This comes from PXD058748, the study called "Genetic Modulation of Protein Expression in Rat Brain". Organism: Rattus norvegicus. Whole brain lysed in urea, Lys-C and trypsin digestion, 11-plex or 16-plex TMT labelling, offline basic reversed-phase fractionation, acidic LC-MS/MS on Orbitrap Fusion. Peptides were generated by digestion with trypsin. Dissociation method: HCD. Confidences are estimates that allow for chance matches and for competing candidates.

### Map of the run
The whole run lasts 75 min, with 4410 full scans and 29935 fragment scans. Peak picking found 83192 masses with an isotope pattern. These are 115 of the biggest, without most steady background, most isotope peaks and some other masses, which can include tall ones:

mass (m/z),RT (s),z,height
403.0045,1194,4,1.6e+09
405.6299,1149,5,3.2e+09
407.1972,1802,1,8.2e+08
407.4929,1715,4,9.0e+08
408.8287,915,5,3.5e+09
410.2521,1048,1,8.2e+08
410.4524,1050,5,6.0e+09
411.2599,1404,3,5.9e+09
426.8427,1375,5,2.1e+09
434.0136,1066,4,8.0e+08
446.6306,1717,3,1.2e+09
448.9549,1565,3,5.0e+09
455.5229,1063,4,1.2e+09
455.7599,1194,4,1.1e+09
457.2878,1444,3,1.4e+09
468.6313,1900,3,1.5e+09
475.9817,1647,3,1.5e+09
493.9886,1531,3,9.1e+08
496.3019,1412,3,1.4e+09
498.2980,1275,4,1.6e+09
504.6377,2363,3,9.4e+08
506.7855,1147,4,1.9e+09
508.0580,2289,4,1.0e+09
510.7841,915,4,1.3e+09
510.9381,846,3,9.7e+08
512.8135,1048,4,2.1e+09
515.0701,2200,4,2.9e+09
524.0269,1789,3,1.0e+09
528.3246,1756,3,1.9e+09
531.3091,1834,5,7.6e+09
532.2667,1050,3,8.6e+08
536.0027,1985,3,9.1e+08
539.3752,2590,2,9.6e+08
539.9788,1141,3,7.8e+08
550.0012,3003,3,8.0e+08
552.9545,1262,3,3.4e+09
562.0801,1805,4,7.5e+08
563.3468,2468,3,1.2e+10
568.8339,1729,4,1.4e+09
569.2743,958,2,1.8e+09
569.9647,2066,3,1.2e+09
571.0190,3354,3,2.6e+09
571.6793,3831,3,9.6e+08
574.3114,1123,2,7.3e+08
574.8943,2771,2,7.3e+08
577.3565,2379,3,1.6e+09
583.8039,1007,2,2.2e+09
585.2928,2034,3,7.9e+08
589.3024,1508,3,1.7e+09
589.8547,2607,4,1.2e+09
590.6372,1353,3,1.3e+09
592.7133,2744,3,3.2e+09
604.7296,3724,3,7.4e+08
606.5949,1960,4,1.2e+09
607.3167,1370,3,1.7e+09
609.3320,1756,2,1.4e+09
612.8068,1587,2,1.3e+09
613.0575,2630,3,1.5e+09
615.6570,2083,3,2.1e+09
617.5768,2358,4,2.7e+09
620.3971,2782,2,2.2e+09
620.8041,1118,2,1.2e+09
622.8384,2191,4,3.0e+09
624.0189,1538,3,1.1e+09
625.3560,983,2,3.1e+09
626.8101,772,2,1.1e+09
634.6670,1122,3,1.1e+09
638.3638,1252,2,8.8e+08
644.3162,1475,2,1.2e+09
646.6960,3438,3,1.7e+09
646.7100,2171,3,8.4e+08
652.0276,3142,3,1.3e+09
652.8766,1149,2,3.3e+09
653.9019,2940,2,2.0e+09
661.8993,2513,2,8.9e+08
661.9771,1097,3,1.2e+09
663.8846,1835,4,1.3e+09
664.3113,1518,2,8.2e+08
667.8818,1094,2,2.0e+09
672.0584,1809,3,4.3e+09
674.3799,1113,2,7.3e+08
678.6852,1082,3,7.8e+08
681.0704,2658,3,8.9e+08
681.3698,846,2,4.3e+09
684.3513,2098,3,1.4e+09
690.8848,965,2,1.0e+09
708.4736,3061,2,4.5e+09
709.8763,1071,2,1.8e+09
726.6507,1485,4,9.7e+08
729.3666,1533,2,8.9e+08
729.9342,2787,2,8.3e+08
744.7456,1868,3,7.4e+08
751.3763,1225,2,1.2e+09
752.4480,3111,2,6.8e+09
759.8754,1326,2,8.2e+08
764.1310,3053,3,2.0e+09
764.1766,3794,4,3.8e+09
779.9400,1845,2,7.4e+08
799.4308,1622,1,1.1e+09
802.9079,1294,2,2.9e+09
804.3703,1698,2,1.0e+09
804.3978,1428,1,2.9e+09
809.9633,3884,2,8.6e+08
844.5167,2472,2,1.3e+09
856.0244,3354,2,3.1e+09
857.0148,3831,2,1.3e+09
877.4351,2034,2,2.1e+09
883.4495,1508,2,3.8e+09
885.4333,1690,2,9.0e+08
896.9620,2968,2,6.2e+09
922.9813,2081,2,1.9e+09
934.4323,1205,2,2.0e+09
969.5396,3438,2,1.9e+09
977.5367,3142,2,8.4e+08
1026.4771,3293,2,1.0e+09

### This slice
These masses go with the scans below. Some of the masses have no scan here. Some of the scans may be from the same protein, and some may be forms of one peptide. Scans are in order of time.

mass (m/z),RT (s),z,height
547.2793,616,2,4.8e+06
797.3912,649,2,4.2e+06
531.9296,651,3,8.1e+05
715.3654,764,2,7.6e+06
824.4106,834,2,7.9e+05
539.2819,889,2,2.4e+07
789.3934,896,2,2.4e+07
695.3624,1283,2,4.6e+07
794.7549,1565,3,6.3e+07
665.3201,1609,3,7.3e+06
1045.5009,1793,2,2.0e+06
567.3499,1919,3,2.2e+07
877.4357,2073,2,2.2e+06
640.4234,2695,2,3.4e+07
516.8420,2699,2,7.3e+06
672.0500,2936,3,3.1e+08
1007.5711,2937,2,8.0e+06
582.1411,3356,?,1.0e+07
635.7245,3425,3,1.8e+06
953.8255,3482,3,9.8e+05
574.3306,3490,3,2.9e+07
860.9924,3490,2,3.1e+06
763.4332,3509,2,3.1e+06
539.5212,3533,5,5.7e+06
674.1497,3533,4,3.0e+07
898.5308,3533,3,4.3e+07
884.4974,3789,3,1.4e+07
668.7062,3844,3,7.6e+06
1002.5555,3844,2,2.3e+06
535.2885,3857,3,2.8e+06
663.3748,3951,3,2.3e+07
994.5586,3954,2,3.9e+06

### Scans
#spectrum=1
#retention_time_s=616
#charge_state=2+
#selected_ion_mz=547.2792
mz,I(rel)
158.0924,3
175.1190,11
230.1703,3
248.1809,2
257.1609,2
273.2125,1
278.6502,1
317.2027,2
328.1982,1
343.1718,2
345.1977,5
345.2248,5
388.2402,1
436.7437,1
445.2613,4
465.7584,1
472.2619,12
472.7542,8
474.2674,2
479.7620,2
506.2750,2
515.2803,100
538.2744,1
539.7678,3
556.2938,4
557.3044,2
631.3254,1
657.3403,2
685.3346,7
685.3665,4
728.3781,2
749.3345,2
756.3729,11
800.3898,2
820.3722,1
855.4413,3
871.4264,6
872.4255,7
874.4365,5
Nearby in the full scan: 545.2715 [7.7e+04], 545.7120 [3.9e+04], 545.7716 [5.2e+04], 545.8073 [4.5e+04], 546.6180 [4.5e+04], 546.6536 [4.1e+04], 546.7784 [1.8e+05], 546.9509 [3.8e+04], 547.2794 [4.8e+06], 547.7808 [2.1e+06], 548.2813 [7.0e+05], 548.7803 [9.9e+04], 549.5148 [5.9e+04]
Best match: [TMT6plex]-DQM[Oxidation]EAVR 99%
What each peak is: 515.2803 precursor-CH4SO++; 756.3729 b5-CH4SO+; 175.1190 y1+; 685.3346 b4-CH4SO+; 345.2248 y3+; 345.1977 b1+; 445.2613 a2+; 685.3665 y6-CH4SO+; 556.2938 b3-CH4SO+; 230.1703 tag ion; 855.4413 b6-CH4SO+; 158.0924 y1-NH3+; 749.3345 b4+; 317.2027 a1+; 474.2674 y4+; 257.1609 y2-NH3+; 557.3044 y5-CH4SO+; 820.3722 b5+; 538.2744 precursor-H2O++; 328.1982 y3-NH3+

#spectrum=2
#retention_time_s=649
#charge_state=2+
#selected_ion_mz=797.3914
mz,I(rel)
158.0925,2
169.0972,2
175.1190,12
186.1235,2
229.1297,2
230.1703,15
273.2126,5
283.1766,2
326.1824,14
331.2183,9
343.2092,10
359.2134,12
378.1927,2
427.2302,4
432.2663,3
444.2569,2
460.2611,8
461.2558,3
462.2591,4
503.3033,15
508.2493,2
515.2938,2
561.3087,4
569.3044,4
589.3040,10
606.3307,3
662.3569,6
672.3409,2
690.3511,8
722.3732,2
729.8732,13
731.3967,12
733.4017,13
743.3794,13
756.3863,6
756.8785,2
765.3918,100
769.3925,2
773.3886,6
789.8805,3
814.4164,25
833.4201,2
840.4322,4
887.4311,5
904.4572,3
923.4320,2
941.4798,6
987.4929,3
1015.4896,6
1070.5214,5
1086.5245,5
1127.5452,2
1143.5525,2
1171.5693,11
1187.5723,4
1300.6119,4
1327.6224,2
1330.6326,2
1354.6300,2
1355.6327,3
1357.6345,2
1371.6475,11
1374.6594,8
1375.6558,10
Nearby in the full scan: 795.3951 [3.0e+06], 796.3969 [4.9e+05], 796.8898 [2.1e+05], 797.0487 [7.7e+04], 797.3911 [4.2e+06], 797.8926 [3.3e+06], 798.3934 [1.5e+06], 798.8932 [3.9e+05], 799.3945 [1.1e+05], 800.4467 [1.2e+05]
Best match: [TMT6plex]-ETETM[Oxidation]NQATPAR 99%
What each peak is: 765.3918 precursor-CH4SO++; 230.1703 tag ion; 326.1824 y3-NH3+; 359.2134 b1+; 175.1190 y1+; 1171.5693 y11-CH4SO+; 343.2092 y3+; 589.3040 b3+; 331.2183 a1+; 690.3511 b4+; 460.2611 b2+; 1015.4896 b7-CH4SO+; 773.3886 b5-CH4SO+; 941.4798 y9-CH4SO+; 662.3569 a4+; 1086.5245 b8-CH4SO+; 887.4311 b6-CH4SO+; 1070.5214 y10-CH4SO+; 561.3087 a3+; 427.2302 y4-NH3+; 1187.5723 b9-CH4SO+; 840.4322 y8-CH4SO+; 432.2663 a2+; 515.2938 y5+; 444.2569 y4+; 158.0925 y1-NH3+; 229.1297 y2-NH3+; 672.3409 b4-H2O+

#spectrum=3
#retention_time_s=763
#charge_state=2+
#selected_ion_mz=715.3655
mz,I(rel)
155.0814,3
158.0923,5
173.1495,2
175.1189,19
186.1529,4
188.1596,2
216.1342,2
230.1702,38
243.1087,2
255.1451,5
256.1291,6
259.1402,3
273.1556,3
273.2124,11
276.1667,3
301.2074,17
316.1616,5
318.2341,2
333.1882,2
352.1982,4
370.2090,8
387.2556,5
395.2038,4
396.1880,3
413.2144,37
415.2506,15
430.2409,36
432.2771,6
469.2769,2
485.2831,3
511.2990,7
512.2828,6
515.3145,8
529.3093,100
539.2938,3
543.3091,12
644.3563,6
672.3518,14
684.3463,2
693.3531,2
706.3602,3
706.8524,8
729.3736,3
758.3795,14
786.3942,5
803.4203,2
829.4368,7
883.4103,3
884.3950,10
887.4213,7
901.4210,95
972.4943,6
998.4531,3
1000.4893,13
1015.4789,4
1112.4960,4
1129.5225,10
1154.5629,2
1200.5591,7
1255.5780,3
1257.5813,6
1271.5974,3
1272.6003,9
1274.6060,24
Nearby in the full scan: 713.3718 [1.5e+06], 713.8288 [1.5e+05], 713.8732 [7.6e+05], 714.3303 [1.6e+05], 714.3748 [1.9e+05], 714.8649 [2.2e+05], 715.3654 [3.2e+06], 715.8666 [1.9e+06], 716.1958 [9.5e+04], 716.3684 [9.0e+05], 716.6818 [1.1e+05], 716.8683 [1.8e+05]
Best match: [TMT6plex]-ANQEGGDVPGTR 99%
What each peak is: 529.3093 y5+; 901.4210 b7+; 230.1702 tag ion; 413.2144 y4-NH3+; 430.2409 y4+; 175.1189 y1+; 301.2074 b1+; 415.2506 b2+; 672.3518 b4+; 758.3795 y8+; 1000.4893 b8+; 543.3091 b3+; 273.2124 a1+; 1129.5225 y11+; 884.3950 b7-NH3+; 706.8524 precursor-NH3++; 515.3145 a3+; 511.2990 y5-H2O+; 887.4213 y9+; 256.1291 int. PGT; 512.2828 y5-NH3+; 972.4943 a8+; 644.3563 a4+; 158.0923 y1-NH3+; 786.3942 b6+; 316.1616 y3-NH3+; 387.2556 a2+; 1015.4789 y10+; 1112.4960 y11-NH3+; 729.3736 b5+; 706.3602 precursor-H2O++; 259.1402 y2-NH3+; 155.0814 int. PG; 998.4531 y10-NH3+; 883.4103 b7-H2O+; 276.1667 y2+; 243.1087 int. NQ; 333.1882 y3+; 1154.5629 b10+

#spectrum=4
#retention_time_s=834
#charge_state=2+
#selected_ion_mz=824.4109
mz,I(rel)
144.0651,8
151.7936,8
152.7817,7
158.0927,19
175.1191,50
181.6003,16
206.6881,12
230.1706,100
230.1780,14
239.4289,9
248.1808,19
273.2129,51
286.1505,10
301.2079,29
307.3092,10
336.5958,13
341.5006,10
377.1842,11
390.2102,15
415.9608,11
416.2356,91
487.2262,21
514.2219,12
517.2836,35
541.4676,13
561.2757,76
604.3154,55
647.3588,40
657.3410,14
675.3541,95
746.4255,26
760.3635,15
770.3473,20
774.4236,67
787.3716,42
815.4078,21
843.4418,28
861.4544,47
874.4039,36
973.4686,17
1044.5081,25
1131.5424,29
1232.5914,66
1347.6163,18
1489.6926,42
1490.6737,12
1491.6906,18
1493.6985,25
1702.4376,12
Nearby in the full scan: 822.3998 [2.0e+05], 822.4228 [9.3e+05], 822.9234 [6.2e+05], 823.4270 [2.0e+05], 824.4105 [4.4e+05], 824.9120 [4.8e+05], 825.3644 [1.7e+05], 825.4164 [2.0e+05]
Best match: [TMT6plex]-ADTSAVSPEGNSQR 99%
What each peak is: 230.1706 tag ion; 675.3541 b5+; 416.2356 b2+; 561.2757 y5+; 774.4236 b6+; 1232.5914 y12+; 604.3154 b4+; 273.2129 a1+; 175.1191 y1+; 861.4544 b7+; 787.3716 y7+; 647.3588 a5+; 874.4039 y8+; 517.2836 b3+; 301.2079 b1+; 1131.5424 y11+; 843.4418 b7-H2O+; 746.4255 a6+; 1044.5081 y10+; 815.4078 precursor-H2O++; 487.2262 y4-NH3+; 770.3473 y7-NH3+; 158.0927 y1-NH3+; 1347.6163 y13+; 973.4686 y9+; 390.2102 y3+; 657.3410 b5-H2O+; 286.1505 y2-NH3+

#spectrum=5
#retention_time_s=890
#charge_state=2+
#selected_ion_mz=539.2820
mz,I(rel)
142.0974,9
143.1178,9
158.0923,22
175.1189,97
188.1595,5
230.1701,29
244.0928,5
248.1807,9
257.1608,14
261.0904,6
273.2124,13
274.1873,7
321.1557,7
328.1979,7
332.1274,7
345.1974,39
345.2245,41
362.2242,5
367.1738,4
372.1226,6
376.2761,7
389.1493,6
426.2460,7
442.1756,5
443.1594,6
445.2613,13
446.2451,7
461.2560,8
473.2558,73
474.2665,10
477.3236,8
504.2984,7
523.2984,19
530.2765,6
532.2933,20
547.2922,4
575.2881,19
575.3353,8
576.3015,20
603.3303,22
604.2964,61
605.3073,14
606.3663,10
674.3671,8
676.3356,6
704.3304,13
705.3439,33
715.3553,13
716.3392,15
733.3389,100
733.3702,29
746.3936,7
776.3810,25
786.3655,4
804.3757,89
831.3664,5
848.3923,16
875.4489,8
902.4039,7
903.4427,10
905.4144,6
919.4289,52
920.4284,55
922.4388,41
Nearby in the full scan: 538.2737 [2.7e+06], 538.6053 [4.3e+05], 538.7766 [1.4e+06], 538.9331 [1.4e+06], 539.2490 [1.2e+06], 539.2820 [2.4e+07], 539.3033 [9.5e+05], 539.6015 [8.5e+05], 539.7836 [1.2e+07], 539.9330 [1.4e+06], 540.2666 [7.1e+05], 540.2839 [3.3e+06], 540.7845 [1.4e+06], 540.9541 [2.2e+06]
Compared with scan 1, this peptide measures about 15.99 Da lighter. Recurring here: scan 1's b1+, y1+, y3+ and y4+. Moved by the same mass: that scan's b4+ to 733.3389, b5+ to 804.3757.
Best match: [TMT6plex]-DQMEAVR 99%
What each peak is: 733.3389 b4+; 175.1189 y1+; 804.3757 b5+; 473.2558 b2+; 604.2964 b3+; 345.2245 y3+; 345.1974 b1+; 705.3439 a4+; 733.3702 y6+; 230.1701 tag ion; 776.3810 a5+; 158.0923 y1-NH3+; 576.3015 a3+; 716.3392 y6-NH3+; 605.3073 y5+; 257.1608 y2-NH3+; 445.2613 a2+; 715.3553 y6-H2O+; 903.4427 b6+; 474.2665 y4+; 875.4489 a6+; 274.1873 y2+; 332.1274 int. MEA; 328.1979 y3-NH3+; 389.1493 int. QME; 261.0904 int. ME; 530.2765 precursor-H2O++; 786.3655 b5-H2O+

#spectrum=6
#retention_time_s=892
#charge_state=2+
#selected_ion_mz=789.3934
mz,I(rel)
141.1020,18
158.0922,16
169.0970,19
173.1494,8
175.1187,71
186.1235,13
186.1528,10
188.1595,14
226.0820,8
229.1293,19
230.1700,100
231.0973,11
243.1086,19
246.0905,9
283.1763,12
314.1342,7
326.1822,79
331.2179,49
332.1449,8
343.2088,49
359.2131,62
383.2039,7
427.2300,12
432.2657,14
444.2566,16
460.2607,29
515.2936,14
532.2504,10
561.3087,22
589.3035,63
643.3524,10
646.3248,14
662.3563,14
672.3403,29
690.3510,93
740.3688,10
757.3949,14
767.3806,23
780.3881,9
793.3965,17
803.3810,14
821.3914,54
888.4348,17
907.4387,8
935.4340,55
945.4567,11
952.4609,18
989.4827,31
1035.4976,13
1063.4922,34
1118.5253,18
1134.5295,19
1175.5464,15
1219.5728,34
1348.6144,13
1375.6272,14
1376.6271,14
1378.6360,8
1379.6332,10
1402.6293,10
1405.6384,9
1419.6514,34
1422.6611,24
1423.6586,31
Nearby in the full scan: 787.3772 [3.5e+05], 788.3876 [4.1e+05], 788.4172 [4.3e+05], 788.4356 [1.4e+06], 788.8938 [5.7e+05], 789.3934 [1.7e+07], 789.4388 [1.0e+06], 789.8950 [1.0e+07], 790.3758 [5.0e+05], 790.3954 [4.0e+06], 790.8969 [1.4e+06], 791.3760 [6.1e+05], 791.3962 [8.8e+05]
Relative to scan 2, the neutral mass is about 16.00 Da lighter. Shared peaks include scan 2's b1+, b2+, b3+, b4+, y1+, y3+, y4+ and y5+.
Best match: [TMT6plex]-ETETMNQATPAR 99%
What each peak is: 230.1700 tag ion; 690.3510 b4+; 326.1822 y3-NH3+; 175.1187 y1+; 589.3035 b3+; 359.2131 b1+; 935.4340 b6+; 821.3914 b5+; 343.2088 y3+; 331.2179 a1+; 1219.5728 y11+; 1063.4922 b7+; 989.4827 y9+; 672.3403 b4-H2O+; 460.2607 b2+; 561.3087 a3+; 1134.5295 b8+; 229.1293 y2-NH3+; 169.0970 int. PA; 243.1086 int. NQ; 141.1020 int. PA-CO; 1118.5253 y10+; 793.3965 a5+; 888.4348 y8+; 158.0922 y1-NH3+; 444.2566 y4+; 432.2657 a2+; 803.3810 b5-H2O+; 757.3949 y7+; 515.2936 y5+; 662.3563 a4+; 1035.4976 a7+; 427.2300 y4-NH3+; 231.0973 int. TE; 740.3688 y7-NH3+; 643.3524 y6+; 246.0905 int. MN; 780.3881 precursor-H2O++; 332.1449 int. TET; 907.4387 a6+; 314.1342 int. TET-H2O

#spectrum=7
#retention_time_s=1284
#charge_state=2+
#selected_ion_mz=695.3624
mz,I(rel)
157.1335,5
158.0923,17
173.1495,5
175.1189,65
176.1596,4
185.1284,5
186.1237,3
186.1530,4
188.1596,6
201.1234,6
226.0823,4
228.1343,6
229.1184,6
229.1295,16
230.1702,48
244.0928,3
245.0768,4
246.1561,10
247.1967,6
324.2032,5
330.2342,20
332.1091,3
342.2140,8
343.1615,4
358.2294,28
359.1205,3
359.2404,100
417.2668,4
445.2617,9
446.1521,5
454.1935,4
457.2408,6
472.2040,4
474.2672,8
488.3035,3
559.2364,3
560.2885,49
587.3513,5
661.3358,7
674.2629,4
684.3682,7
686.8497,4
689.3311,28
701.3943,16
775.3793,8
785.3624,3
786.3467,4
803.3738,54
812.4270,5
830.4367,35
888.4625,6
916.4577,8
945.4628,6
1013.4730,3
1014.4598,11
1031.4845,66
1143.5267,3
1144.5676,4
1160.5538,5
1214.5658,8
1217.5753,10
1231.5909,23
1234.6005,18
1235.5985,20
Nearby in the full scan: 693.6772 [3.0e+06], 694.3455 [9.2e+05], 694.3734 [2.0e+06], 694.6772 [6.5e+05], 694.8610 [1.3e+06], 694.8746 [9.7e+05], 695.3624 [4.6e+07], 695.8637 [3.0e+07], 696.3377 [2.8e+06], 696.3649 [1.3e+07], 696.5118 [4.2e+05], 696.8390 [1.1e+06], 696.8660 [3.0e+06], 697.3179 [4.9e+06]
Best match: [TMT6plex]-QSDENLDLAR 99%
What each peak is: 359.2404 y3+; 1031.4845 b7+; 175.1189 y1+; 803.3738 b5+; 560.2885 b3+; 230.1702 tag ion; 830.4367 y7+; 358.2294 b1+; 689.3311 b4+; 330.2342 a1+; 158.0923 y1-NH3+; 229.1295 y2-NH3+; 701.3943 y6+; 1014.4598 b7-NH3+; 246.1561 y2+; 445.2617 b2+; 916.4577 b6+; 342.2140 y3-NH3+; 775.3793 a5+; 474.2672 y4+; 661.3358 a4+; 684.3682 y6-NH3+; 201.1234 int. LD-CO; 229.1184 int. LD; 945.4628 y8+; 457.2408 y4-NH3+; 888.4625 a6+; 228.1343 int. NL; 587.3513 y5+; 812.4270 y7-H2O+; 157.1335 int. LA-CO; 185.1284 int. LA; 446.1521 int. SDEN; 1144.5676 b8+; 343.1615 int. NLD; 472.2040 int. DENL; 786.3467 b5-NH3+; 686.8497 precursor-NH3++; 417.2668 a2+; 226.0823 int. EN-H2O; 245.0768 int. DE; 244.0928 int. EN; 332.1091 int. SDE; 359.1205 int. DEN; 785.3624 b5-H2O+; 1013.4730 b7-H2O+

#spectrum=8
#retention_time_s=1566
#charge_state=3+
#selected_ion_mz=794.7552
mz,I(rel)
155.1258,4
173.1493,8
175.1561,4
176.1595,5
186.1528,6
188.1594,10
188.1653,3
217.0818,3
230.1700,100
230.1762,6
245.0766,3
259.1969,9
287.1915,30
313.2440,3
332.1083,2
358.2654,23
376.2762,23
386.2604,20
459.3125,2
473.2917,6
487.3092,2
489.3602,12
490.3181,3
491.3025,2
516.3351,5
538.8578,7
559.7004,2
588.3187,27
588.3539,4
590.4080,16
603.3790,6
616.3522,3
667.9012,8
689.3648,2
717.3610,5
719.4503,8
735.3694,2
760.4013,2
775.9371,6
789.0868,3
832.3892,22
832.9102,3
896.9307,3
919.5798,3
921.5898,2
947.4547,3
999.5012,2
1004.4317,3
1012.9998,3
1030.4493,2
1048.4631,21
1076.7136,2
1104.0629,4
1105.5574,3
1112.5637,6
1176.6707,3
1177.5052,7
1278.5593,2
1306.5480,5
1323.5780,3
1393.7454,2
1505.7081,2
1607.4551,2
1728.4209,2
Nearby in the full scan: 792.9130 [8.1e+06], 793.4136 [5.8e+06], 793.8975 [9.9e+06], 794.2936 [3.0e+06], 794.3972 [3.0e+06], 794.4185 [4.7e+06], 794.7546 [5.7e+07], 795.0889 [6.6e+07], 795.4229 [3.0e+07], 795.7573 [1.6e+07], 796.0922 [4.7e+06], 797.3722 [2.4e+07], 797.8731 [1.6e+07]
Best match: [TMT6plex]-GVSDEDTDEEK[TMT6plex]ETLK[TMT6plex] 99%
What each peak is: 230.1700 tag ion; 287.1915 b1+; 588.3187 b4+; 358.2654 a2+; 376.2762 y1+; 832.3892 b6+; 1048.4631 b8+; 386.2604 b2+; 590.4080 y3+; 489.3602 y2+; 259.1969 a1+; 667.9012 y7++; 719.4503 y4+; 1177.5052 b9+; 538.8578 y5++; 473.2917 b3+; 775.9371 y9++; 603.3790 y6++; 717.3610 b5+; 1306.5480 b10+; 588.3539 int. K[TMT6plex]ET; 245.0766 int. DE; 896.9307 b12++; 616.3522 int. EEK[TMT6plex]; 947.4547 b13++; 789.0868 precursor-NH3+++; 217.0818 int. DT; 332.1083 int. SDE; 487.3092 int. EK[TMT6plex]; 1076.7136 y5+; 1278.5593 a10+; 459.3125 int. EK[TMT6plex]-CO; 689.3648 a5+; 1030.4493 b8-H2O+

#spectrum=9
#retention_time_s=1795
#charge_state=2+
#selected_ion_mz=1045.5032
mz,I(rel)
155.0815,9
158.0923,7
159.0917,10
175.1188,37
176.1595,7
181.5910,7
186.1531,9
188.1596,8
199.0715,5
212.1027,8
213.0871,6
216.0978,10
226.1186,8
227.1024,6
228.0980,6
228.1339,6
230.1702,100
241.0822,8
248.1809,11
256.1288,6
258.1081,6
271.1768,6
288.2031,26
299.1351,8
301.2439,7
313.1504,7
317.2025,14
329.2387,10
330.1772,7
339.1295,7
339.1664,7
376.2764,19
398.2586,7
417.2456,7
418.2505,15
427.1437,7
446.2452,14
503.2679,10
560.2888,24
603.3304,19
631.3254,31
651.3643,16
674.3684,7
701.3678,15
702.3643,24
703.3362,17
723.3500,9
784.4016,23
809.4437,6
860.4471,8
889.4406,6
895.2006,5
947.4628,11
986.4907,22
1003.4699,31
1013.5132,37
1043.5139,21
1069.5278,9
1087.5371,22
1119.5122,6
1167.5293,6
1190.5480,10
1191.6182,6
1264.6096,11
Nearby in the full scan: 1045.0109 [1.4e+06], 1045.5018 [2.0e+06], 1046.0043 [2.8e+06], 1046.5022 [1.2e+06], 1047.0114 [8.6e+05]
Best match: [TMT6plex]-SEGGAAWDTPGASQEELR 99%
What each peak is: 230.1702 tag ion; 175.1188 y1+; 631.3254 b5+; 1003.4699 b8+; 288.2031 y2+; 702.3643 b6+; 560.2888 b4+; 1087.5371 y10+; 986.4907 y9+; 603.3304 a5+; 418.2505 a2+; 317.2025 b1+; 446.2452 b2+; 216.0978 int. GAS; 503.2679 b3+; 159.0917 imm. W; 1069.5278 y10-H2O+; 226.1186 int. PGA; 674.3684 a6+; 313.1504 int. PGAS; 158.0923 y1-NH3+; 417.2456 y3+; 271.1768 y2-NH3+; 256.1288 int. TPG; 889.4406 y8+

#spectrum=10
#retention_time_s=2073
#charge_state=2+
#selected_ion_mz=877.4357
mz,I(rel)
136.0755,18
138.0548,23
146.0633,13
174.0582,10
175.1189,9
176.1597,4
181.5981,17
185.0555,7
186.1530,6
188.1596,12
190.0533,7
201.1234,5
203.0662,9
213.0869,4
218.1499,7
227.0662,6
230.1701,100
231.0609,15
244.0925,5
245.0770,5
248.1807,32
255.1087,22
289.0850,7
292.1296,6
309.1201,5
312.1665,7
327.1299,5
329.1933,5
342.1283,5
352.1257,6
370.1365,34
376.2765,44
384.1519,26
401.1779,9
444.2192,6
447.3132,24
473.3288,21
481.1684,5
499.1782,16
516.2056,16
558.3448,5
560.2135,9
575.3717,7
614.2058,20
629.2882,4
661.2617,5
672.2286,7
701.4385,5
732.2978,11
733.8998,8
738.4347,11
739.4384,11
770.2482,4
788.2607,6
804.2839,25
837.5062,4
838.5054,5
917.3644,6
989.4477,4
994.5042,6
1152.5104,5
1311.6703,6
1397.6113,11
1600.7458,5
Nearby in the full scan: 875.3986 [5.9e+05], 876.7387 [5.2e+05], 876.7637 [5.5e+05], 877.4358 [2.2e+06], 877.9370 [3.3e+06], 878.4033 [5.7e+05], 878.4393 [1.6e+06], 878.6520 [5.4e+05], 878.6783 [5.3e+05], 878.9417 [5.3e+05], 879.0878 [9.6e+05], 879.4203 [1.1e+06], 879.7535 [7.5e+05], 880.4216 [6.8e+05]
Best match: [Acetyl]-MDDREDLVYQAK[TMT6plex] 99%
What each peak is: 230.1701 tag ion; 376.2765 y1+; 804.2839 b6+; 447.3132 y2+; 136.0755 imm. Y; 516.2056 int. DDRE; 146.0633 a1+; 738.4347 y4+; 174.0582 b1+; 560.2135 b4+; 401.1779 int. DRE; 672.2286 b5-NH3+; 289.0850 b2+; 575.3717 y3+; 917.3644 b7+; 558.3448 y3-NH3+; 837.5062 y5+

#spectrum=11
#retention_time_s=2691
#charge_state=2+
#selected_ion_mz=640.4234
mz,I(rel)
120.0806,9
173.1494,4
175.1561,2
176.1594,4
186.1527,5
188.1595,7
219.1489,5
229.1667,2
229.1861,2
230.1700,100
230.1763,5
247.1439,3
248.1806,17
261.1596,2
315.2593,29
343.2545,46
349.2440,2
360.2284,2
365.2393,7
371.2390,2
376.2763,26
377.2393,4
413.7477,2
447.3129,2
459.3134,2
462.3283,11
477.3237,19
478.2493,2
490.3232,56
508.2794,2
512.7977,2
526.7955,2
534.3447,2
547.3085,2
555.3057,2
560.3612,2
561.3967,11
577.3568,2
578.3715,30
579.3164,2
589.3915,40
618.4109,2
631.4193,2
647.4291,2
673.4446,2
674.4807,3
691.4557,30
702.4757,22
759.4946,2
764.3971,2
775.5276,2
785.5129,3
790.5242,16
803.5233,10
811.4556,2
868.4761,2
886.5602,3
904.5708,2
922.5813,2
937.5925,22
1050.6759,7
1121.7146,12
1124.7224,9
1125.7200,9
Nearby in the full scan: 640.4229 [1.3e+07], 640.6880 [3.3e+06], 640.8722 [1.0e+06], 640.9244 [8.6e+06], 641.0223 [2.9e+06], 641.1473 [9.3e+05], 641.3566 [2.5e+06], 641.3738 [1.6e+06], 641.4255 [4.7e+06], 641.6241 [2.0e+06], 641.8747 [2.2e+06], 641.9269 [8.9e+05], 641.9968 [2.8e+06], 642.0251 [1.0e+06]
Best match: [TMT6plex]-LFVLTTK[TMT6plex] 99%
What each peak is: 230.1700 tag ion; 490.3232 b2+; 343.2545 b1+; 589.3915 b3+; 578.3715 y3+; 691.4557 y4+; 315.2593 a1+; 376.2763 y1+; 702.4757 b4+; 937.5925 y6+; 477.3237 y2+; 790.5242 y5+; 462.3283 a2+; 561.3967 a3+; 803.5233 b5+; 120.0806 imm. F; 219.1489 int. FV-CO; 785.5129 b5-H2O+; 247.1439 int. FV; 674.4807 a4+; 886.5602 b6-H2O+; 904.5708 b6+; 631.4193 precursor-H2O++; 360.2284 int. FVL; 673.4446 y4-H2O+; 775.5276 a5+; 560.3612 y3-H2O+; 459.3134 y2-H2O+

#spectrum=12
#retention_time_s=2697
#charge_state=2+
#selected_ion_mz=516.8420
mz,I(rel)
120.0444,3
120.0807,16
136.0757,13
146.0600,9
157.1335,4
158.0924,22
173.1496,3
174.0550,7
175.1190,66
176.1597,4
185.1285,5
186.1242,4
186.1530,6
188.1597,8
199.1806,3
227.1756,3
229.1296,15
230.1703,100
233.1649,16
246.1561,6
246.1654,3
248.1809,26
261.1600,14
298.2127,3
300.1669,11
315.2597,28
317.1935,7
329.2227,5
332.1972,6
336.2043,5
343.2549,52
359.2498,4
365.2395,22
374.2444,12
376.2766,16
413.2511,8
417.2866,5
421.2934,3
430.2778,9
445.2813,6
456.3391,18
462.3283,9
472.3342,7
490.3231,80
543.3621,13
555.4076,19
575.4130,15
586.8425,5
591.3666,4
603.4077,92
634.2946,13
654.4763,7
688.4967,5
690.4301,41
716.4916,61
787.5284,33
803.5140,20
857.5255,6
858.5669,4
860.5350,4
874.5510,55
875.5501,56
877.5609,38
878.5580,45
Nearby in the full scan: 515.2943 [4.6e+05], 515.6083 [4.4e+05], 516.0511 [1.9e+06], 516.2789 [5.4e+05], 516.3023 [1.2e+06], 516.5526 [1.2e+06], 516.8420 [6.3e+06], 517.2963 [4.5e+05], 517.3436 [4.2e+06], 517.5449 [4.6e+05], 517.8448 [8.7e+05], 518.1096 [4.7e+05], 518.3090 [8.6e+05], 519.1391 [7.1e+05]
Best match: [TMT6plex]-LFILAAR 99%
What each peak is: 230.1703 tag ion; 603.4077 b3+; 490.3231 b2+; 175.1190 y1+; 716.4916 b4+; 343.2549 b1+; 690.4301 y6+; 787.5284 b5+; 315.2597 a1+; 158.0924 y1-NH3+; 233.1649 int. FI-CO; 120.0807 imm. F; 229.1296 y2-NH3+; 575.4130 a3+; 261.1600 int. FI; 543.3621 y5+; 374.2444 int. FIL; 300.1669 y3-NH3+; 462.3283 a2+; 430.2778 y4+; 413.2511 y4-NH3+; 317.1935 y3+; 445.2813 int. FILA; 246.1561 y2+; 185.1285 int. LA; 688.4967 a4+; 157.1335 int. LA-CO; 858.5669 b6+; 298.2127 int. ILA; 199.1806 int. IL-CO; 227.1756 int. IL

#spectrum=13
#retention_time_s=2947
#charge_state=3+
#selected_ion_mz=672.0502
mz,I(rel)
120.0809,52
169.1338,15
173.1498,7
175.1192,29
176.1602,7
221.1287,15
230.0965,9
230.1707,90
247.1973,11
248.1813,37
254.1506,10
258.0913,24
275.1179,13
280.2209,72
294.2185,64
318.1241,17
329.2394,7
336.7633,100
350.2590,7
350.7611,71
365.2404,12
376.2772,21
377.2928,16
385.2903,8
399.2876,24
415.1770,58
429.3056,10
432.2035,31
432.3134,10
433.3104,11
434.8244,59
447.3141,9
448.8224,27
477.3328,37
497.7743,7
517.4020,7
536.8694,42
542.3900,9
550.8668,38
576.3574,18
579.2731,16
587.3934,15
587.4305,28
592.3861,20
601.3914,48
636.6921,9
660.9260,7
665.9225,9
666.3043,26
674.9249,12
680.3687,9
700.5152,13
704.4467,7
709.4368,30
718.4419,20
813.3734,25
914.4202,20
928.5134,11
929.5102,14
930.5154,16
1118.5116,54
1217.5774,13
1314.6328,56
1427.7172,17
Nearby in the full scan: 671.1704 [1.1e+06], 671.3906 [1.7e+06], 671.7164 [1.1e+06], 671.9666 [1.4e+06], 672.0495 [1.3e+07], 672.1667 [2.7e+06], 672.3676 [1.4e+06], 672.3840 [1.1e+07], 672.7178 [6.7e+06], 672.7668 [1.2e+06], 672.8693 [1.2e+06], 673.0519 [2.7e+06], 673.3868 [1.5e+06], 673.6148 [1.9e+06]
Best match: [TMT6plex]-K[TMT6plex]LPVGFTFSFPC[Carbamidomethyl]R 99%
What each peak is: 230.1707 tag ion; 350.7611 b2++; 294.2185 b1++; 415.1770 y3-NH3+; 1314.6328 y11+; 1118.5116 y9+; 120.0809 imm. F; 601.3914 b7++; 550.8668 b6++; 477.3328 b5++; 432.2035 y3+; 709.4368 b9-H2O++; 175.1192 y1+; 587.4305 b1+; 448.8224 b4++; 666.3043 y5+; 813.3734 y6+; 258.0913 int. PC[Carbamidomethyl]; 399.2876 b3++; 914.4202 y7+; 718.4419 b9++; 592.3861 b7-H2O++; 1427.7172 y12+; 318.1241 y2-NH3+; 579.2731 y4+; 1217.5774 y10+; 700.5152 b2+; 674.9249 b8++; 254.1506 int. PVG; 665.9225 b8-H2O++; 230.0965 int. PC[Carbamidomethyl]-CO

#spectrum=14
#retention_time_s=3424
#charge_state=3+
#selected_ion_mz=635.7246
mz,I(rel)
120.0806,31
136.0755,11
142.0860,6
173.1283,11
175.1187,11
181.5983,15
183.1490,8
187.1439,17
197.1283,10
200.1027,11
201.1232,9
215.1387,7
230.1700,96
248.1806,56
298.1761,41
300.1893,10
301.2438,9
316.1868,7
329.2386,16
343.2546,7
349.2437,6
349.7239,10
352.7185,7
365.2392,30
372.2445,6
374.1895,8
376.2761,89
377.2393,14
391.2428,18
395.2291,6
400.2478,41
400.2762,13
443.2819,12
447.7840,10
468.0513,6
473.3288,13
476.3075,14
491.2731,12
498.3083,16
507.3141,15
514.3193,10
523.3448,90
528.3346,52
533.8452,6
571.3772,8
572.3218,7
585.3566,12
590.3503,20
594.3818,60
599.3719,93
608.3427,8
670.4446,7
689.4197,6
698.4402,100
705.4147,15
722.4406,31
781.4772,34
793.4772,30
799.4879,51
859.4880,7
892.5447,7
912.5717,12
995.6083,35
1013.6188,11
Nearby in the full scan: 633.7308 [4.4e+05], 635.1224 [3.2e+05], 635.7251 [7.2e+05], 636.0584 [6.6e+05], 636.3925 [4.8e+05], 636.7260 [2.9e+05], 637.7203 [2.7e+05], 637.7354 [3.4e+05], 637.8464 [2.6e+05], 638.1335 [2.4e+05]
Best match: [TMT6plex]-VAQAVTLTVAQAFK[TMT6plex] 99%
What each peak is: 698.4402 b5+; 230.1700 tag ion; 599.3719 b4+; 523.3448 y2+; 376.2761 y1+; 594.3818 y3+; 528.3346 b3+; 799.4879 b6+; 298.1761 int. TLT-H2O; 995.6083 b8-H2O+; 781.4772 b6-H2O+; 722.4406 y4+; 120.0806 imm. F; 793.4772 y5+; 187.1439 int. TL-CO; 329.2386 b1+; 705.4147 y4-NH3+; 400.2762 b2+; 912.5717 b7+; 173.1283 int. VT-CO; 1013.6188 b8+; 200.1027 int. AQ; 197.1283 int. TL-H2O; 201.1232 int. VT; 301.2438 a1+; 571.3772 a4+; 215.1387 int. TL; 670.4446 a5+; 892.5447 y6+; 316.1868 int. TLT; 689.4197 y11++

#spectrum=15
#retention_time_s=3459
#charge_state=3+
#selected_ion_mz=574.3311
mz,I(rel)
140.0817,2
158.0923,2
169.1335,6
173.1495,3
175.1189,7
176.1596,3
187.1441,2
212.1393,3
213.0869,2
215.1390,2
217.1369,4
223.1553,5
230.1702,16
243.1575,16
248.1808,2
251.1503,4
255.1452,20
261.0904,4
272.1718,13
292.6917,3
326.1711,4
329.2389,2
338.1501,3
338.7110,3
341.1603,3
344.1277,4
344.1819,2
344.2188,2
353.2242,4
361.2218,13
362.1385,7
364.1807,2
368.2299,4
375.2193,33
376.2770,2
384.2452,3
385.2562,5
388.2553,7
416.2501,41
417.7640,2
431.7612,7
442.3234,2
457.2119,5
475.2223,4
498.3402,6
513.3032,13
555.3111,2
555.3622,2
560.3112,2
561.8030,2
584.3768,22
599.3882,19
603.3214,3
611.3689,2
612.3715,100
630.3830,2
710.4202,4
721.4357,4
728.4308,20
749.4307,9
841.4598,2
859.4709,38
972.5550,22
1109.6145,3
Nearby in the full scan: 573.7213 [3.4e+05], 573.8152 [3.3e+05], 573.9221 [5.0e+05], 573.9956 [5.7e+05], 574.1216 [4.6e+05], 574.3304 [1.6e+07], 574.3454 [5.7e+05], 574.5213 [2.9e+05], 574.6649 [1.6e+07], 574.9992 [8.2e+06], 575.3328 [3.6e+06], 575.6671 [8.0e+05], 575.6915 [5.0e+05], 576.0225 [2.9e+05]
Best match: [TMT6plex]-WPVHLMETLLPR 99%
What each peak is: 612.3715 b3+; 416.2501 b1+; 859.4709 y7+; 375.2193 b4++; 584.3768 a3+; 972.5550 y8+; 728.4308 y6+; 255.1452 y2-NH3+; 599.3882 y5+; 230.1702 tag ion; 272.1718 y2+; 513.3032 b2+; 749.4307 b4+; 362.1385 int. MET; 388.2553 a1+; 431.7612 b5++; 175.1189 y1+; 498.3402 y4+; 223.1553 int. HL-CO; 385.2562 y3+; 251.1503 int. HL; 475.2223 int. LMET; 326.1711 int. ETL-H2O; 344.1277 int. MET-H2O; 721.4357 a4+; 368.2299 y3-NH3+; 261.0904 int. ME; 710.4202 y6-H2O+; 603.3214 b8-H2O++; 1109.6145 y9+; 158.0923 y1-NH3+; 561.8030 b7++; 187.1441 int. TL-CO; 555.3111 y9++; 841.4598 y7-H2O+; 344.1819 int. ETL; 215.1390 int. TL

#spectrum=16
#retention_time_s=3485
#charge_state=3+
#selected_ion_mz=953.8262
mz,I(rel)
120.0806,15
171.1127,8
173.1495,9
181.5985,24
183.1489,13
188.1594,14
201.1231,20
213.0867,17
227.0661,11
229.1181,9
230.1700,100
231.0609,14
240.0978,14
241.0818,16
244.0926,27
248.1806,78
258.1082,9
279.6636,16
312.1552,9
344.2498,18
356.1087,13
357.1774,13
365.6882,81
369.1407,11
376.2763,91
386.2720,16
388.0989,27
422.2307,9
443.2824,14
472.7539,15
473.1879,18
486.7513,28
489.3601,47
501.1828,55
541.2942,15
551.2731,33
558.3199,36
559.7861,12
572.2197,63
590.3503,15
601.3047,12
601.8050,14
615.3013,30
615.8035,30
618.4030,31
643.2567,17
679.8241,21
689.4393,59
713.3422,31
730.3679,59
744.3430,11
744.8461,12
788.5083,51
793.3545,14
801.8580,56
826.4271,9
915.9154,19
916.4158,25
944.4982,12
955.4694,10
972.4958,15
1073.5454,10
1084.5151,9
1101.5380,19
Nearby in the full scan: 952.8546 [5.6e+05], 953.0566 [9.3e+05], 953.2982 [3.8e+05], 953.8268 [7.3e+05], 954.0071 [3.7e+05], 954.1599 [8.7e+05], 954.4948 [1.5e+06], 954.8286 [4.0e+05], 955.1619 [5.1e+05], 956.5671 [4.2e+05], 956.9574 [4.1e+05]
Best match: [TMT6plex]-RGDGDLEEQEEDIDQIVAEIK[TMT6plex] 99%
What each peak is: 230.1700 tag ion; 376.2763 y1+; 365.6882 b5++; 689.4393 y4+; 730.3679 b5+; 801.8580 b12++; 788.5083 y5+; 489.3601 y2+; 558.3199 b3+; 551.2731 b8++; 713.3422 b5-NH3+; 618.4030 y3+; 615.8035 b9++ isotope; 615.3013 b9++; 486.7513 b7++; 244.0926 int. DQ; 916.4158 b14++ isotope; 679.8241 b10++; 201.1231 int. DL-CO; 1101.5380 b8+; 915.9154 b14++; 473.1879 int. EDID; 386.2720 b1+; 279.6636 b3++; 972.4958 b7+; 541.2942 b3-NH3+; 240.0978 int. EQ-H2O; 357.1774 b5-NH3++; 944.4982 y14++; 744.8461 b11++ isotope; 744.3430 b11++; 1073.5454 a8+; 955.4694 b7-NH3+; 1084.5151 b8-NH3+; 826.4271 b6-NH3+; 422.2307 b6++; 258.1082 int. EQ; 229.1181 int. DL; 171.1127 int. VA

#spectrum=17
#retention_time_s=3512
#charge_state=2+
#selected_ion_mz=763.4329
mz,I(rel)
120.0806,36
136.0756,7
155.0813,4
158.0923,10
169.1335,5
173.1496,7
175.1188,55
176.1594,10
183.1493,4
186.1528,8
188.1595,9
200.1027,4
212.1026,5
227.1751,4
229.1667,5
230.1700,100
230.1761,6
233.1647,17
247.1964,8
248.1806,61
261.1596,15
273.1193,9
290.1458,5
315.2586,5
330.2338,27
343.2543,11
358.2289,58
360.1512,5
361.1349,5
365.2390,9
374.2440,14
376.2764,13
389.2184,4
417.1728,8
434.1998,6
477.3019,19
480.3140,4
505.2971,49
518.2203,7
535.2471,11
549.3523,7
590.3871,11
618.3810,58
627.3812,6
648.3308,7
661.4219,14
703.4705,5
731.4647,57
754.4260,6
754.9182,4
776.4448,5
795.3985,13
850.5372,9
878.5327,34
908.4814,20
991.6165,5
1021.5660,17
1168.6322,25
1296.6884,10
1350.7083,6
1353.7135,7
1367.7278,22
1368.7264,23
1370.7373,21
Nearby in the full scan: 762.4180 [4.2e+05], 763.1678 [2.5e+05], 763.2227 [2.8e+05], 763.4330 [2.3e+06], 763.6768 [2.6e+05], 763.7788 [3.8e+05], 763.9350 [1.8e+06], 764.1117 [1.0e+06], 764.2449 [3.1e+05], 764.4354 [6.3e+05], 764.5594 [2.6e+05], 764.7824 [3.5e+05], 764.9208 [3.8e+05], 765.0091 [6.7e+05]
Best match: [TMT6plex]-QFLLFLTGSDR 99%
What each peak is: 230.1700 tag ion; 358.2289 b1+; 618.3810 b3+; 731.4647 b4+; 175.1188 y1+; 505.2971 b2+; 120.0806 imm. F; 878.5327 b5+; 330.2338 a1+; 1168.6322 y10+; 908.4814 y8+; 477.3019 a2+; 233.1647 int. FL-CO; 1021.5660 y9+; 261.1596 int. FL; 374.2440 int. FLL; 795.3985 y7+; 535.2471 y5+; 590.3871 a3+; 158.0923 y1-NH3+; 273.1193 y2-NH3+; 850.5372 a5+; 417.1728 y4-NH3+; 648.3308 y6+; 518.2203 y5-NH3+; 434.1998 y4+; 754.4260 precursor-H2O++; 703.4705 a4+; 360.1512 y3-NH3+; 361.1349 int. TGSD; 991.6165 b6+; 290.1458 y2+; 227.1751 int. LL; 754.9182 precursor-NH3++

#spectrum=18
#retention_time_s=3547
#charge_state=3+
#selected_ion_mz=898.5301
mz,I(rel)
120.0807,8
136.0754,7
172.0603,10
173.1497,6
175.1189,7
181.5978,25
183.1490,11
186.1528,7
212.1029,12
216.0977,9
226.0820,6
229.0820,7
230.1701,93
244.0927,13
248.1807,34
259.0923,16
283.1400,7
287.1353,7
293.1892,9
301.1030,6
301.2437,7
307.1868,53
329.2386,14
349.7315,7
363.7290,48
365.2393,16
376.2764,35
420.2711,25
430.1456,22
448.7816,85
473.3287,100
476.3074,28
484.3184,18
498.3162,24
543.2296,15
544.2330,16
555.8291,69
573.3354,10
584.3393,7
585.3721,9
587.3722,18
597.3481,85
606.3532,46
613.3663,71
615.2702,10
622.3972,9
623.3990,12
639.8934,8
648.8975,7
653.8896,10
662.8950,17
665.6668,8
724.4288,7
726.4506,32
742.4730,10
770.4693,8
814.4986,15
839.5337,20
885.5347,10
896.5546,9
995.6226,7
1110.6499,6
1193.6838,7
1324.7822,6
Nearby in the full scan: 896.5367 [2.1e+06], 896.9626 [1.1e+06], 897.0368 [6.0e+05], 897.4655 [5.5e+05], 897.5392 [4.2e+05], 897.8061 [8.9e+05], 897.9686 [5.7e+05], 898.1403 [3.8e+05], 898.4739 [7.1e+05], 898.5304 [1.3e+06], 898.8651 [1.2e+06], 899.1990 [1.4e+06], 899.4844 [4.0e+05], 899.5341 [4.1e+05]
Best match: [TMT6plex]-VFHLLGVDTLVVTNAAGGLNPK[TMT6plex] 99%
What each peak is: 473.3287 y2+; 230.1701 tag ion; 448.7816 b6++; 597.3481 b9-H2O++; 613.3663 b3+; 555.8291 b8++; 307.1868 b3++; 363.7290 b4++; 606.3532 b9++; 376.2764 y1+; 726.4506 b4+; 476.3074 b2+; 420.2711 b5++; 498.3162 b7++; 839.5337 b5+; 587.3722 y3+; 662.8950 b10++; 814.4986 y6+; 329.2386 b1+; 212.1029 int. NP; 653.8896 b10-H2O++; 885.5347 y7+; 585.3721 a3+; 216.0977 int. TN; 896.5546 b6+; 120.0807 imm. F; 287.1353 int. TNA; 301.2437 a1+; 1193.6838 b9-H2O+; 995.6226 b7+; 1324.7822 b10+; 1110.6499 b8+

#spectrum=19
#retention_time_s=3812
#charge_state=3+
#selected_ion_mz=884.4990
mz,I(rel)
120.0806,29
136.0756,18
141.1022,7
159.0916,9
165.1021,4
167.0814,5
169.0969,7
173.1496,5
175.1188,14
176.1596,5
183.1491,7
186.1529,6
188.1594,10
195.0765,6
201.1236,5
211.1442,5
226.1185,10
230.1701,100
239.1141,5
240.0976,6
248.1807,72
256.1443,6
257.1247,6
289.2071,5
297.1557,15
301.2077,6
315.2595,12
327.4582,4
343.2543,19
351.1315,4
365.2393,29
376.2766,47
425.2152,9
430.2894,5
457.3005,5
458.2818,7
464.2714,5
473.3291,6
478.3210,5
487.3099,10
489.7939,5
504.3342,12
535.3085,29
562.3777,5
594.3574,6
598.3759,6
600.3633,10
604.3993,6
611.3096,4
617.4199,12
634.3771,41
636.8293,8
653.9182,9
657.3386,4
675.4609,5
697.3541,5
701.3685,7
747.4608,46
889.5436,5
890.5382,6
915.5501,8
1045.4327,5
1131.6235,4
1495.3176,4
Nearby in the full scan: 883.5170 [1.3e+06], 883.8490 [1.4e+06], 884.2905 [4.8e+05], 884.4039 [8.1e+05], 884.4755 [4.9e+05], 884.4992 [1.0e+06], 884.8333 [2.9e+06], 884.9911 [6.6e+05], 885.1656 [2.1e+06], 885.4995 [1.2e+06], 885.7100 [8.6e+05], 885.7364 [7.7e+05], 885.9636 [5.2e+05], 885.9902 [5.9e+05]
Best match: [TMT6plex]-SFAVLPAQQQMALFC[Carbamidomethyl]ILQK[TMT6plex] 99%
What each peak is: 230.1701 tag ion; 376.2766 y1+; 747.4608 b5+; 634.3771 b4+; 535.3085 b3+; 120.0806 imm. F; 297.1557 int. PAQ; 504.3342 y2+; 617.4199 y3+; 487.3099 y2-NH3+; 425.2152 int. PAQQ; 915.5501 b7+; 890.5382 y5+; 289.2071 a1+; 464.2714 b2+

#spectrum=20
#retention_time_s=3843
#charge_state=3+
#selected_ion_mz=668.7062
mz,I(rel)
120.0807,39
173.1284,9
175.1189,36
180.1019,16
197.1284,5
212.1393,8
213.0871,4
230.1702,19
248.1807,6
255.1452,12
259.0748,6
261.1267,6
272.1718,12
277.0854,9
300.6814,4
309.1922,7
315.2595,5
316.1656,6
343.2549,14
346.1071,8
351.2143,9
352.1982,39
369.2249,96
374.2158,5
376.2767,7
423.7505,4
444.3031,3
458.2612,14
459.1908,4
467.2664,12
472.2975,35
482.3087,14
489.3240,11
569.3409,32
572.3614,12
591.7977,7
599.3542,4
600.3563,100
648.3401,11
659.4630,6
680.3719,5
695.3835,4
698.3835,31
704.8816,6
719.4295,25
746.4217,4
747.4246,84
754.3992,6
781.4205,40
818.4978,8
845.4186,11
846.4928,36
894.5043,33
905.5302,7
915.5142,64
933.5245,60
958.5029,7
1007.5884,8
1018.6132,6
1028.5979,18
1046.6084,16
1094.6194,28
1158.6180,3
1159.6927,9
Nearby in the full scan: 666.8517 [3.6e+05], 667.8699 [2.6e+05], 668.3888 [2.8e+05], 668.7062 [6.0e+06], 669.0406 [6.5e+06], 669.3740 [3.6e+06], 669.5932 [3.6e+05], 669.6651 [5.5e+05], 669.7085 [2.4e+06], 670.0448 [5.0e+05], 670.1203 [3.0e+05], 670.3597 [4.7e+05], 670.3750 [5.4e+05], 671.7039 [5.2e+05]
Best match: [TMT6plex]-LEQFVSILM[Oxidation]ESIPPR 99%
What each peak is: 600.3563 b3+; 369.2249 y3+; 747.4246 b4+; 915.5142 b6-H2O+; 933.5245 b6+; 781.4205 y7-CH4SO+; 352.1982 y3-NH3+; 120.0807 imm. F; 846.4928 b5+; 175.1189 y1+; 472.2975 b2+; 894.5043 y8-CH4SO+; 569.3409 y5+; 698.3835 y6+; 1094.6194 y10-CH4SO+; 719.4295 a4+; 230.1702 tag ion; 1028.5979 b7-H2O+; 1046.6084 b7+; 343.2549 b1+; 482.3087 y4+; 272.1718 y2+; 572.3614 a3+; 255.1452 y2-NH3+; 845.4186 y7+; 277.0854 int. M[Oxidation]E; 1159.6927 b8+; 351.2143 y3-H2O+; 818.4978 a5+; 1007.5884 y9-CH4SO+; 958.5029 y8+; 905.5302 a6+; 261.1267 int. LM[Oxidation]; 259.0748 int. M[Oxidation]E-H2O; 1018.6132 a7+; 315.2595 a1+; 680.3719 y6-H2O+; 1158.6180 y10+; 444.3031 a2+

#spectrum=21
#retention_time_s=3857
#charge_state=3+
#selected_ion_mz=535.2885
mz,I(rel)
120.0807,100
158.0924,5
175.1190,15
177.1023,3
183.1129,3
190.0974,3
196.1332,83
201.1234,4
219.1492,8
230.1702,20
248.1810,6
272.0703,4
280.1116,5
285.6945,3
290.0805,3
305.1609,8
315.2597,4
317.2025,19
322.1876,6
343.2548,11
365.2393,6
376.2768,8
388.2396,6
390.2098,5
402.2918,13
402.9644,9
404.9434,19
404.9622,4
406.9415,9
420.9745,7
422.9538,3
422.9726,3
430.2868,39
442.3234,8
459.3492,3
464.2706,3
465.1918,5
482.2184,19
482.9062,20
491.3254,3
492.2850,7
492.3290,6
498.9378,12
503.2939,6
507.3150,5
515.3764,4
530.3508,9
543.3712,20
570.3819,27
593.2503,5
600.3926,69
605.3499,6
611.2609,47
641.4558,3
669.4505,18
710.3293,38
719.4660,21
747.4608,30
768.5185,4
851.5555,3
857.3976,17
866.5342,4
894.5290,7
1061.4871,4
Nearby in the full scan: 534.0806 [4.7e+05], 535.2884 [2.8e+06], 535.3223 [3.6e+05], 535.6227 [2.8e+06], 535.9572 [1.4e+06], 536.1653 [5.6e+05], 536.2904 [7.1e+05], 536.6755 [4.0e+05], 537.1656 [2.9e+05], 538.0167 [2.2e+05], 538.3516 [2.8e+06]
Best match: [TMT6plex]-SIIGFFVEC[Carbamidomethyl]FR 99%
What each peak is: 120.0807 imm. F; 600.3926 b4+; 611.2609 y4+; 430.2868 b2+; 710.3293 y5+; 747.4608 b5+; 719.4660 a5+; 543.3712 b3+; 230.1702 tag ion; 482.2184 y3+; 317.2025 b1+; 857.3976 y6+; 175.1190 y1+; 402.2918 a2+; 305.1609 y2-NH3+; 894.5290 b6+; 322.1876 y2+; 465.1918 y3-NH3+; 158.0924 y1-NH3+; 593.2503 y4-H2O+; 272.0703 int. EC[Carbamidomethyl]-H2O; 1061.4871 y8+; 866.5342 a6+; 515.3764 a3+; 290.0805 int. EC[Carbamidomethyl]

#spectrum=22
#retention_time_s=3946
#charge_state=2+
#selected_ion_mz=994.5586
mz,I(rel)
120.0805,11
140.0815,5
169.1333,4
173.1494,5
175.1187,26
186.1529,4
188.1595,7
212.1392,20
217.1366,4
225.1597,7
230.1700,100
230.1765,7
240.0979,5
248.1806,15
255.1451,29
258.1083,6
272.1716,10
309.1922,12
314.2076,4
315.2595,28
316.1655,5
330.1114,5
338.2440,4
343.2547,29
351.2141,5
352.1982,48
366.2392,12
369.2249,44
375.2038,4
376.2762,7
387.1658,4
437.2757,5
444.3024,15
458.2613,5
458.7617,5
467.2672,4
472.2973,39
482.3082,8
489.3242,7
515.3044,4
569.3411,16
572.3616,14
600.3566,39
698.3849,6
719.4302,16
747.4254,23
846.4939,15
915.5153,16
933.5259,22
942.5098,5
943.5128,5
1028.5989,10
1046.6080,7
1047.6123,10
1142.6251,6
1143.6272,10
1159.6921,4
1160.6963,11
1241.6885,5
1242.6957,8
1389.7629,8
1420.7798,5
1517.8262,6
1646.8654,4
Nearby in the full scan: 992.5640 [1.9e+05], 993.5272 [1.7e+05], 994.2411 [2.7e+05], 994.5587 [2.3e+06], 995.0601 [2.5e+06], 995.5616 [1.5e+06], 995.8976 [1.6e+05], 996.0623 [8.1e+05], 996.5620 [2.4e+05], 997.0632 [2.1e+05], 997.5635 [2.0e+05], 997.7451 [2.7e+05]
Relative to scan 20, this peptide measures about 15.99 Da lighter. Recurring here: that scan's b7+, b8+, y1+, y2+, y3+, y4+, y5+ and y6+. Moved by the same mass: that scan's y8+ to 942.5098, y10+ to 1142.6251.
Best match: [TMT6plex]-LEQFVSILMESIPPR 99%
What each peak is: 230.1700 tag ion; 352.1982 y3-NH3+; 369.2249 y3+; 600.3566 b3+; 472.2973 b2+; 255.1451 y2-NH3+; 343.2547 b1+; 315.2595 a1+; 175.1187 y1+; 747.4254 b4+; 933.5259 b6+; 719.4302 a4+; 915.5153 b6-H2O+; 569.3411 y5+; 846.4939 b5+; 444.3024 a2+; 572.3616 a3+; 120.0805 imm. F; 272.1716 y2+; 1028.5989 b7-H2O+; 482.3082 y4+; 1046.6080 b7+; 1142.6251 y10+; 698.3849 y6+; 258.1083 int. EQ; 351.2141 y3-H2O+; 240.0979 int. EQ-H2O; 1241.6885 y11+; 943.5128 y8+ isotope; 942.5098 y8+; 1159.6921 b8+; 314.2076 int. SIL; 375.2038 int. QFV

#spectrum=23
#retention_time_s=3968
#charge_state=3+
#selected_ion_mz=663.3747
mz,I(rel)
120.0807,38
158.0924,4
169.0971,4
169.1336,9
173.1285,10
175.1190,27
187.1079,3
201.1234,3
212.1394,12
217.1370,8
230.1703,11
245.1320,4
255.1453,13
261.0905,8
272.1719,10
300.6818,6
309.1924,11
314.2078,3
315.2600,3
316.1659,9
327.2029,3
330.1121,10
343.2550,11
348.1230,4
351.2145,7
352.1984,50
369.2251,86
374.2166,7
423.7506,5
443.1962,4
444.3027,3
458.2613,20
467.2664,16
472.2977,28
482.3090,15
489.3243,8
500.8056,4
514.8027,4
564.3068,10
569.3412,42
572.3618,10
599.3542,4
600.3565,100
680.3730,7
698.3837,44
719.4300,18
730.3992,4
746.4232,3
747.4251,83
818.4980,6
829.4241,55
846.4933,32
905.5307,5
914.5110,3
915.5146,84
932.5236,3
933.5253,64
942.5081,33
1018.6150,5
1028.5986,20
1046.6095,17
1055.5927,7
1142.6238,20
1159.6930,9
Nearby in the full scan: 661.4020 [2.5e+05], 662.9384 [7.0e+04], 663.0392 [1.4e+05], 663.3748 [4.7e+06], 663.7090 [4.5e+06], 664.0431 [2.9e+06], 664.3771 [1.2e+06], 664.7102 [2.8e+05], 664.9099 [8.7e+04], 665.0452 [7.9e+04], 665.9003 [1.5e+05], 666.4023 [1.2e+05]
The same neutral mass as scan 22, in a different charge state and at about the same time. Shared peaks include that scan's y1+, y2+, y3+, y4+, y5+, y6+, y8+ and y10+.
Best match: [TMT6plex]-LEQFVSILMESIPPR 99%
What each peak is: 600.3565 b3+; 369.2251 y3+; 915.5146 b6-H2O+; 747.4251 b4+; 933.5253 b6+; 829.4241 y7+; 352.1984 y3-NH3+; 698.3837 y6+; 569.3412 y5+; 120.0807 imm. F; 942.5081 y8+; 846.4933 b5+; 472.2977 b2+; 175.1190 y1+; 1028.5986 b7-H2O+; 1142.6238 y10+; 719.4300 a4+; 1046.6095 b7+; 482.3090 y4+; 255.1453 y2-NH3+; 230.1703 tag ion; 343.2550 b1+; 173.1285 int. SI-CO; 330.1121 int. MES-H2O; 272.1719 y2+; 572.3618 a3+; 1159.6930 b8+; 217.1370 int. LM-CO; 261.0905 int. ME; 351.2145 y3-H2O+; 1055.5927 y9+; 680.3730 y6-H2O+; 818.4980 a5+; 1018.6150 a7+; 905.5307 a6+; 245.1320 int. LM; 348.1230 int. MES; 730.3992 b4-NH3+; 169.0971 int. VS-H2O; 158.0924 y1-NH3+; 315.2600 a1+; 187.1079 int. VS; 201.1234 int. SI; 314.2078 int. SIL; 444.3027 a2+

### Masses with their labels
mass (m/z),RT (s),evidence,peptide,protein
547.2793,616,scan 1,[TMT6plex]-DQM[Oxidation]EAVR,Dpp6
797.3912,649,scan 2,[TMT6plex]-ETETM[Oxidation]NQATPAR,Cadps2
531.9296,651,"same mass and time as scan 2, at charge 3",[TMT6plex]-ETETM[Oxidation]NQATPAR,Cadps2
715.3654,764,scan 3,[TMT6plex]-ANQEGGDVPGTR,Ldlrap1
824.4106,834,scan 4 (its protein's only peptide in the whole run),[TMT6plex]-ADTSAVSPEGNSQR,Samd9 (rests on one peptide)
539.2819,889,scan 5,[TMT6plex]-DQMEAVR,Dpp6
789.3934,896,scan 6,[TMT6plex]-ETETMNQATPAR,Cadps2
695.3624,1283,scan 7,[TMT6plex]-QSDENLDLAR,Lonp1
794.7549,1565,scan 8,[TMT6plex]-GVSDEDTDEEK[TMT6plex]ETLK[TMT6plex],Rabgap1
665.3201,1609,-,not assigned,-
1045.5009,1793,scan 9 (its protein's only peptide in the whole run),[TMT6plex]-SEGGAAWDTPGASQEELR,Speg (rests on one peptide)
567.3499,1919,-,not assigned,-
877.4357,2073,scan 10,[Acetyl]-MDDREDLVYQAK[TMT6plex],Ywhae
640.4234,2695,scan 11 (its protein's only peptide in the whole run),[TMT6plex]-LFVLTTK[TMT6plex],Nudcd1 (rests on one peptide)
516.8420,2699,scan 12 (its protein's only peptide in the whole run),[TMT6plex]-LFILAAR,Lgi4 (rests on one peptide)
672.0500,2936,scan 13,[TMT6plex]-K[TMT6plex]LPVGFTFSFPC[Carbamidomethyl]R,Hk1
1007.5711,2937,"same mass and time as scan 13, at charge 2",[TMT6plex]-K[TMT6plex]LPVGFTFSFPC[Carbamidomethyl]R,Hk1
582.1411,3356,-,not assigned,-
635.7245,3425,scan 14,[TMT6plex]-VAQAVTLTVAQAFK[TMT6plex],Ldlrap1
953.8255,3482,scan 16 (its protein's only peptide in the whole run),[TMT6plex]-RGDGDLEEQEEDIDQIVAEIK[TMT6plex],Apba2 (rests on one peptide)
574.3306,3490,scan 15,[TMT6plex]-WPVHLMETLLPR,Pygm
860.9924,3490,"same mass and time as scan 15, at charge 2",[TMT6plex]-WPVHLMETLLPR,Pygm
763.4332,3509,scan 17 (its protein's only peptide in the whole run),[TMT6plex]-QFLLFLTGSDR,Herc4 (rests on one peptide)
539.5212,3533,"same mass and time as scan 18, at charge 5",[TMT6plex]-VFHLLGVDTLVVTNAAGGLNPK[TMT6plex],Pnp
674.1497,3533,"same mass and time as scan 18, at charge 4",[TMT6plex]-VFHLLGVDTLVVTNAAGGLNPK[TMT6plex],Pnp
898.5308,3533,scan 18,[TMT6plex]-VFHLLGVDTLVVTNAAGGLNPK[TMT6plex],Pnp
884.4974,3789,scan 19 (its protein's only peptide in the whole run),[TMT6plex]-SFAVLPAQQQMALFC[Carbamidomethyl]ILQK[TMT6plex],Gsdme (rests on one peptide)
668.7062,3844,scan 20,[TMT6plex]-LEQFVSILM[Oxidation]ESIPPR,Pnp
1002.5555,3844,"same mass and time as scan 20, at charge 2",[TMT6plex]-LEQFVSILM[Oxidation]ESIPPR,Pnp
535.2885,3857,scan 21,[TMT6plex]-SIIGFFVEC[Carbamidomethyl]FR,Dpp6
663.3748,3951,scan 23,[TMT6plex]-LEQFVSILMESIPPR,Pnp
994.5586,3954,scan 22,[TMT6plex]-LEQFVSILMESIPPR,Pnp

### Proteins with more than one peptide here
- Scans 1, 5 and 21: 2 peptides of A-type potassium channel modulatory protein DPP6 (Dpp6, P46101). These scans cover residues 681-687 and 832-842 of its 859 residues.
- Scans 3 and 14: 2 peptides of Low density lipoprotein receptor adapter protein 1 (Ldlrap1, D3ZAR1). These scans cover residues 151-164 and 183-194 of its 306 residues.
- Scans 18, 20, 22 and 23: 2 peptides of Purine nucleoside phosphorylase (Pnp, P85973). These scans cover residues 102-123 and 271-285 of its 289 residues.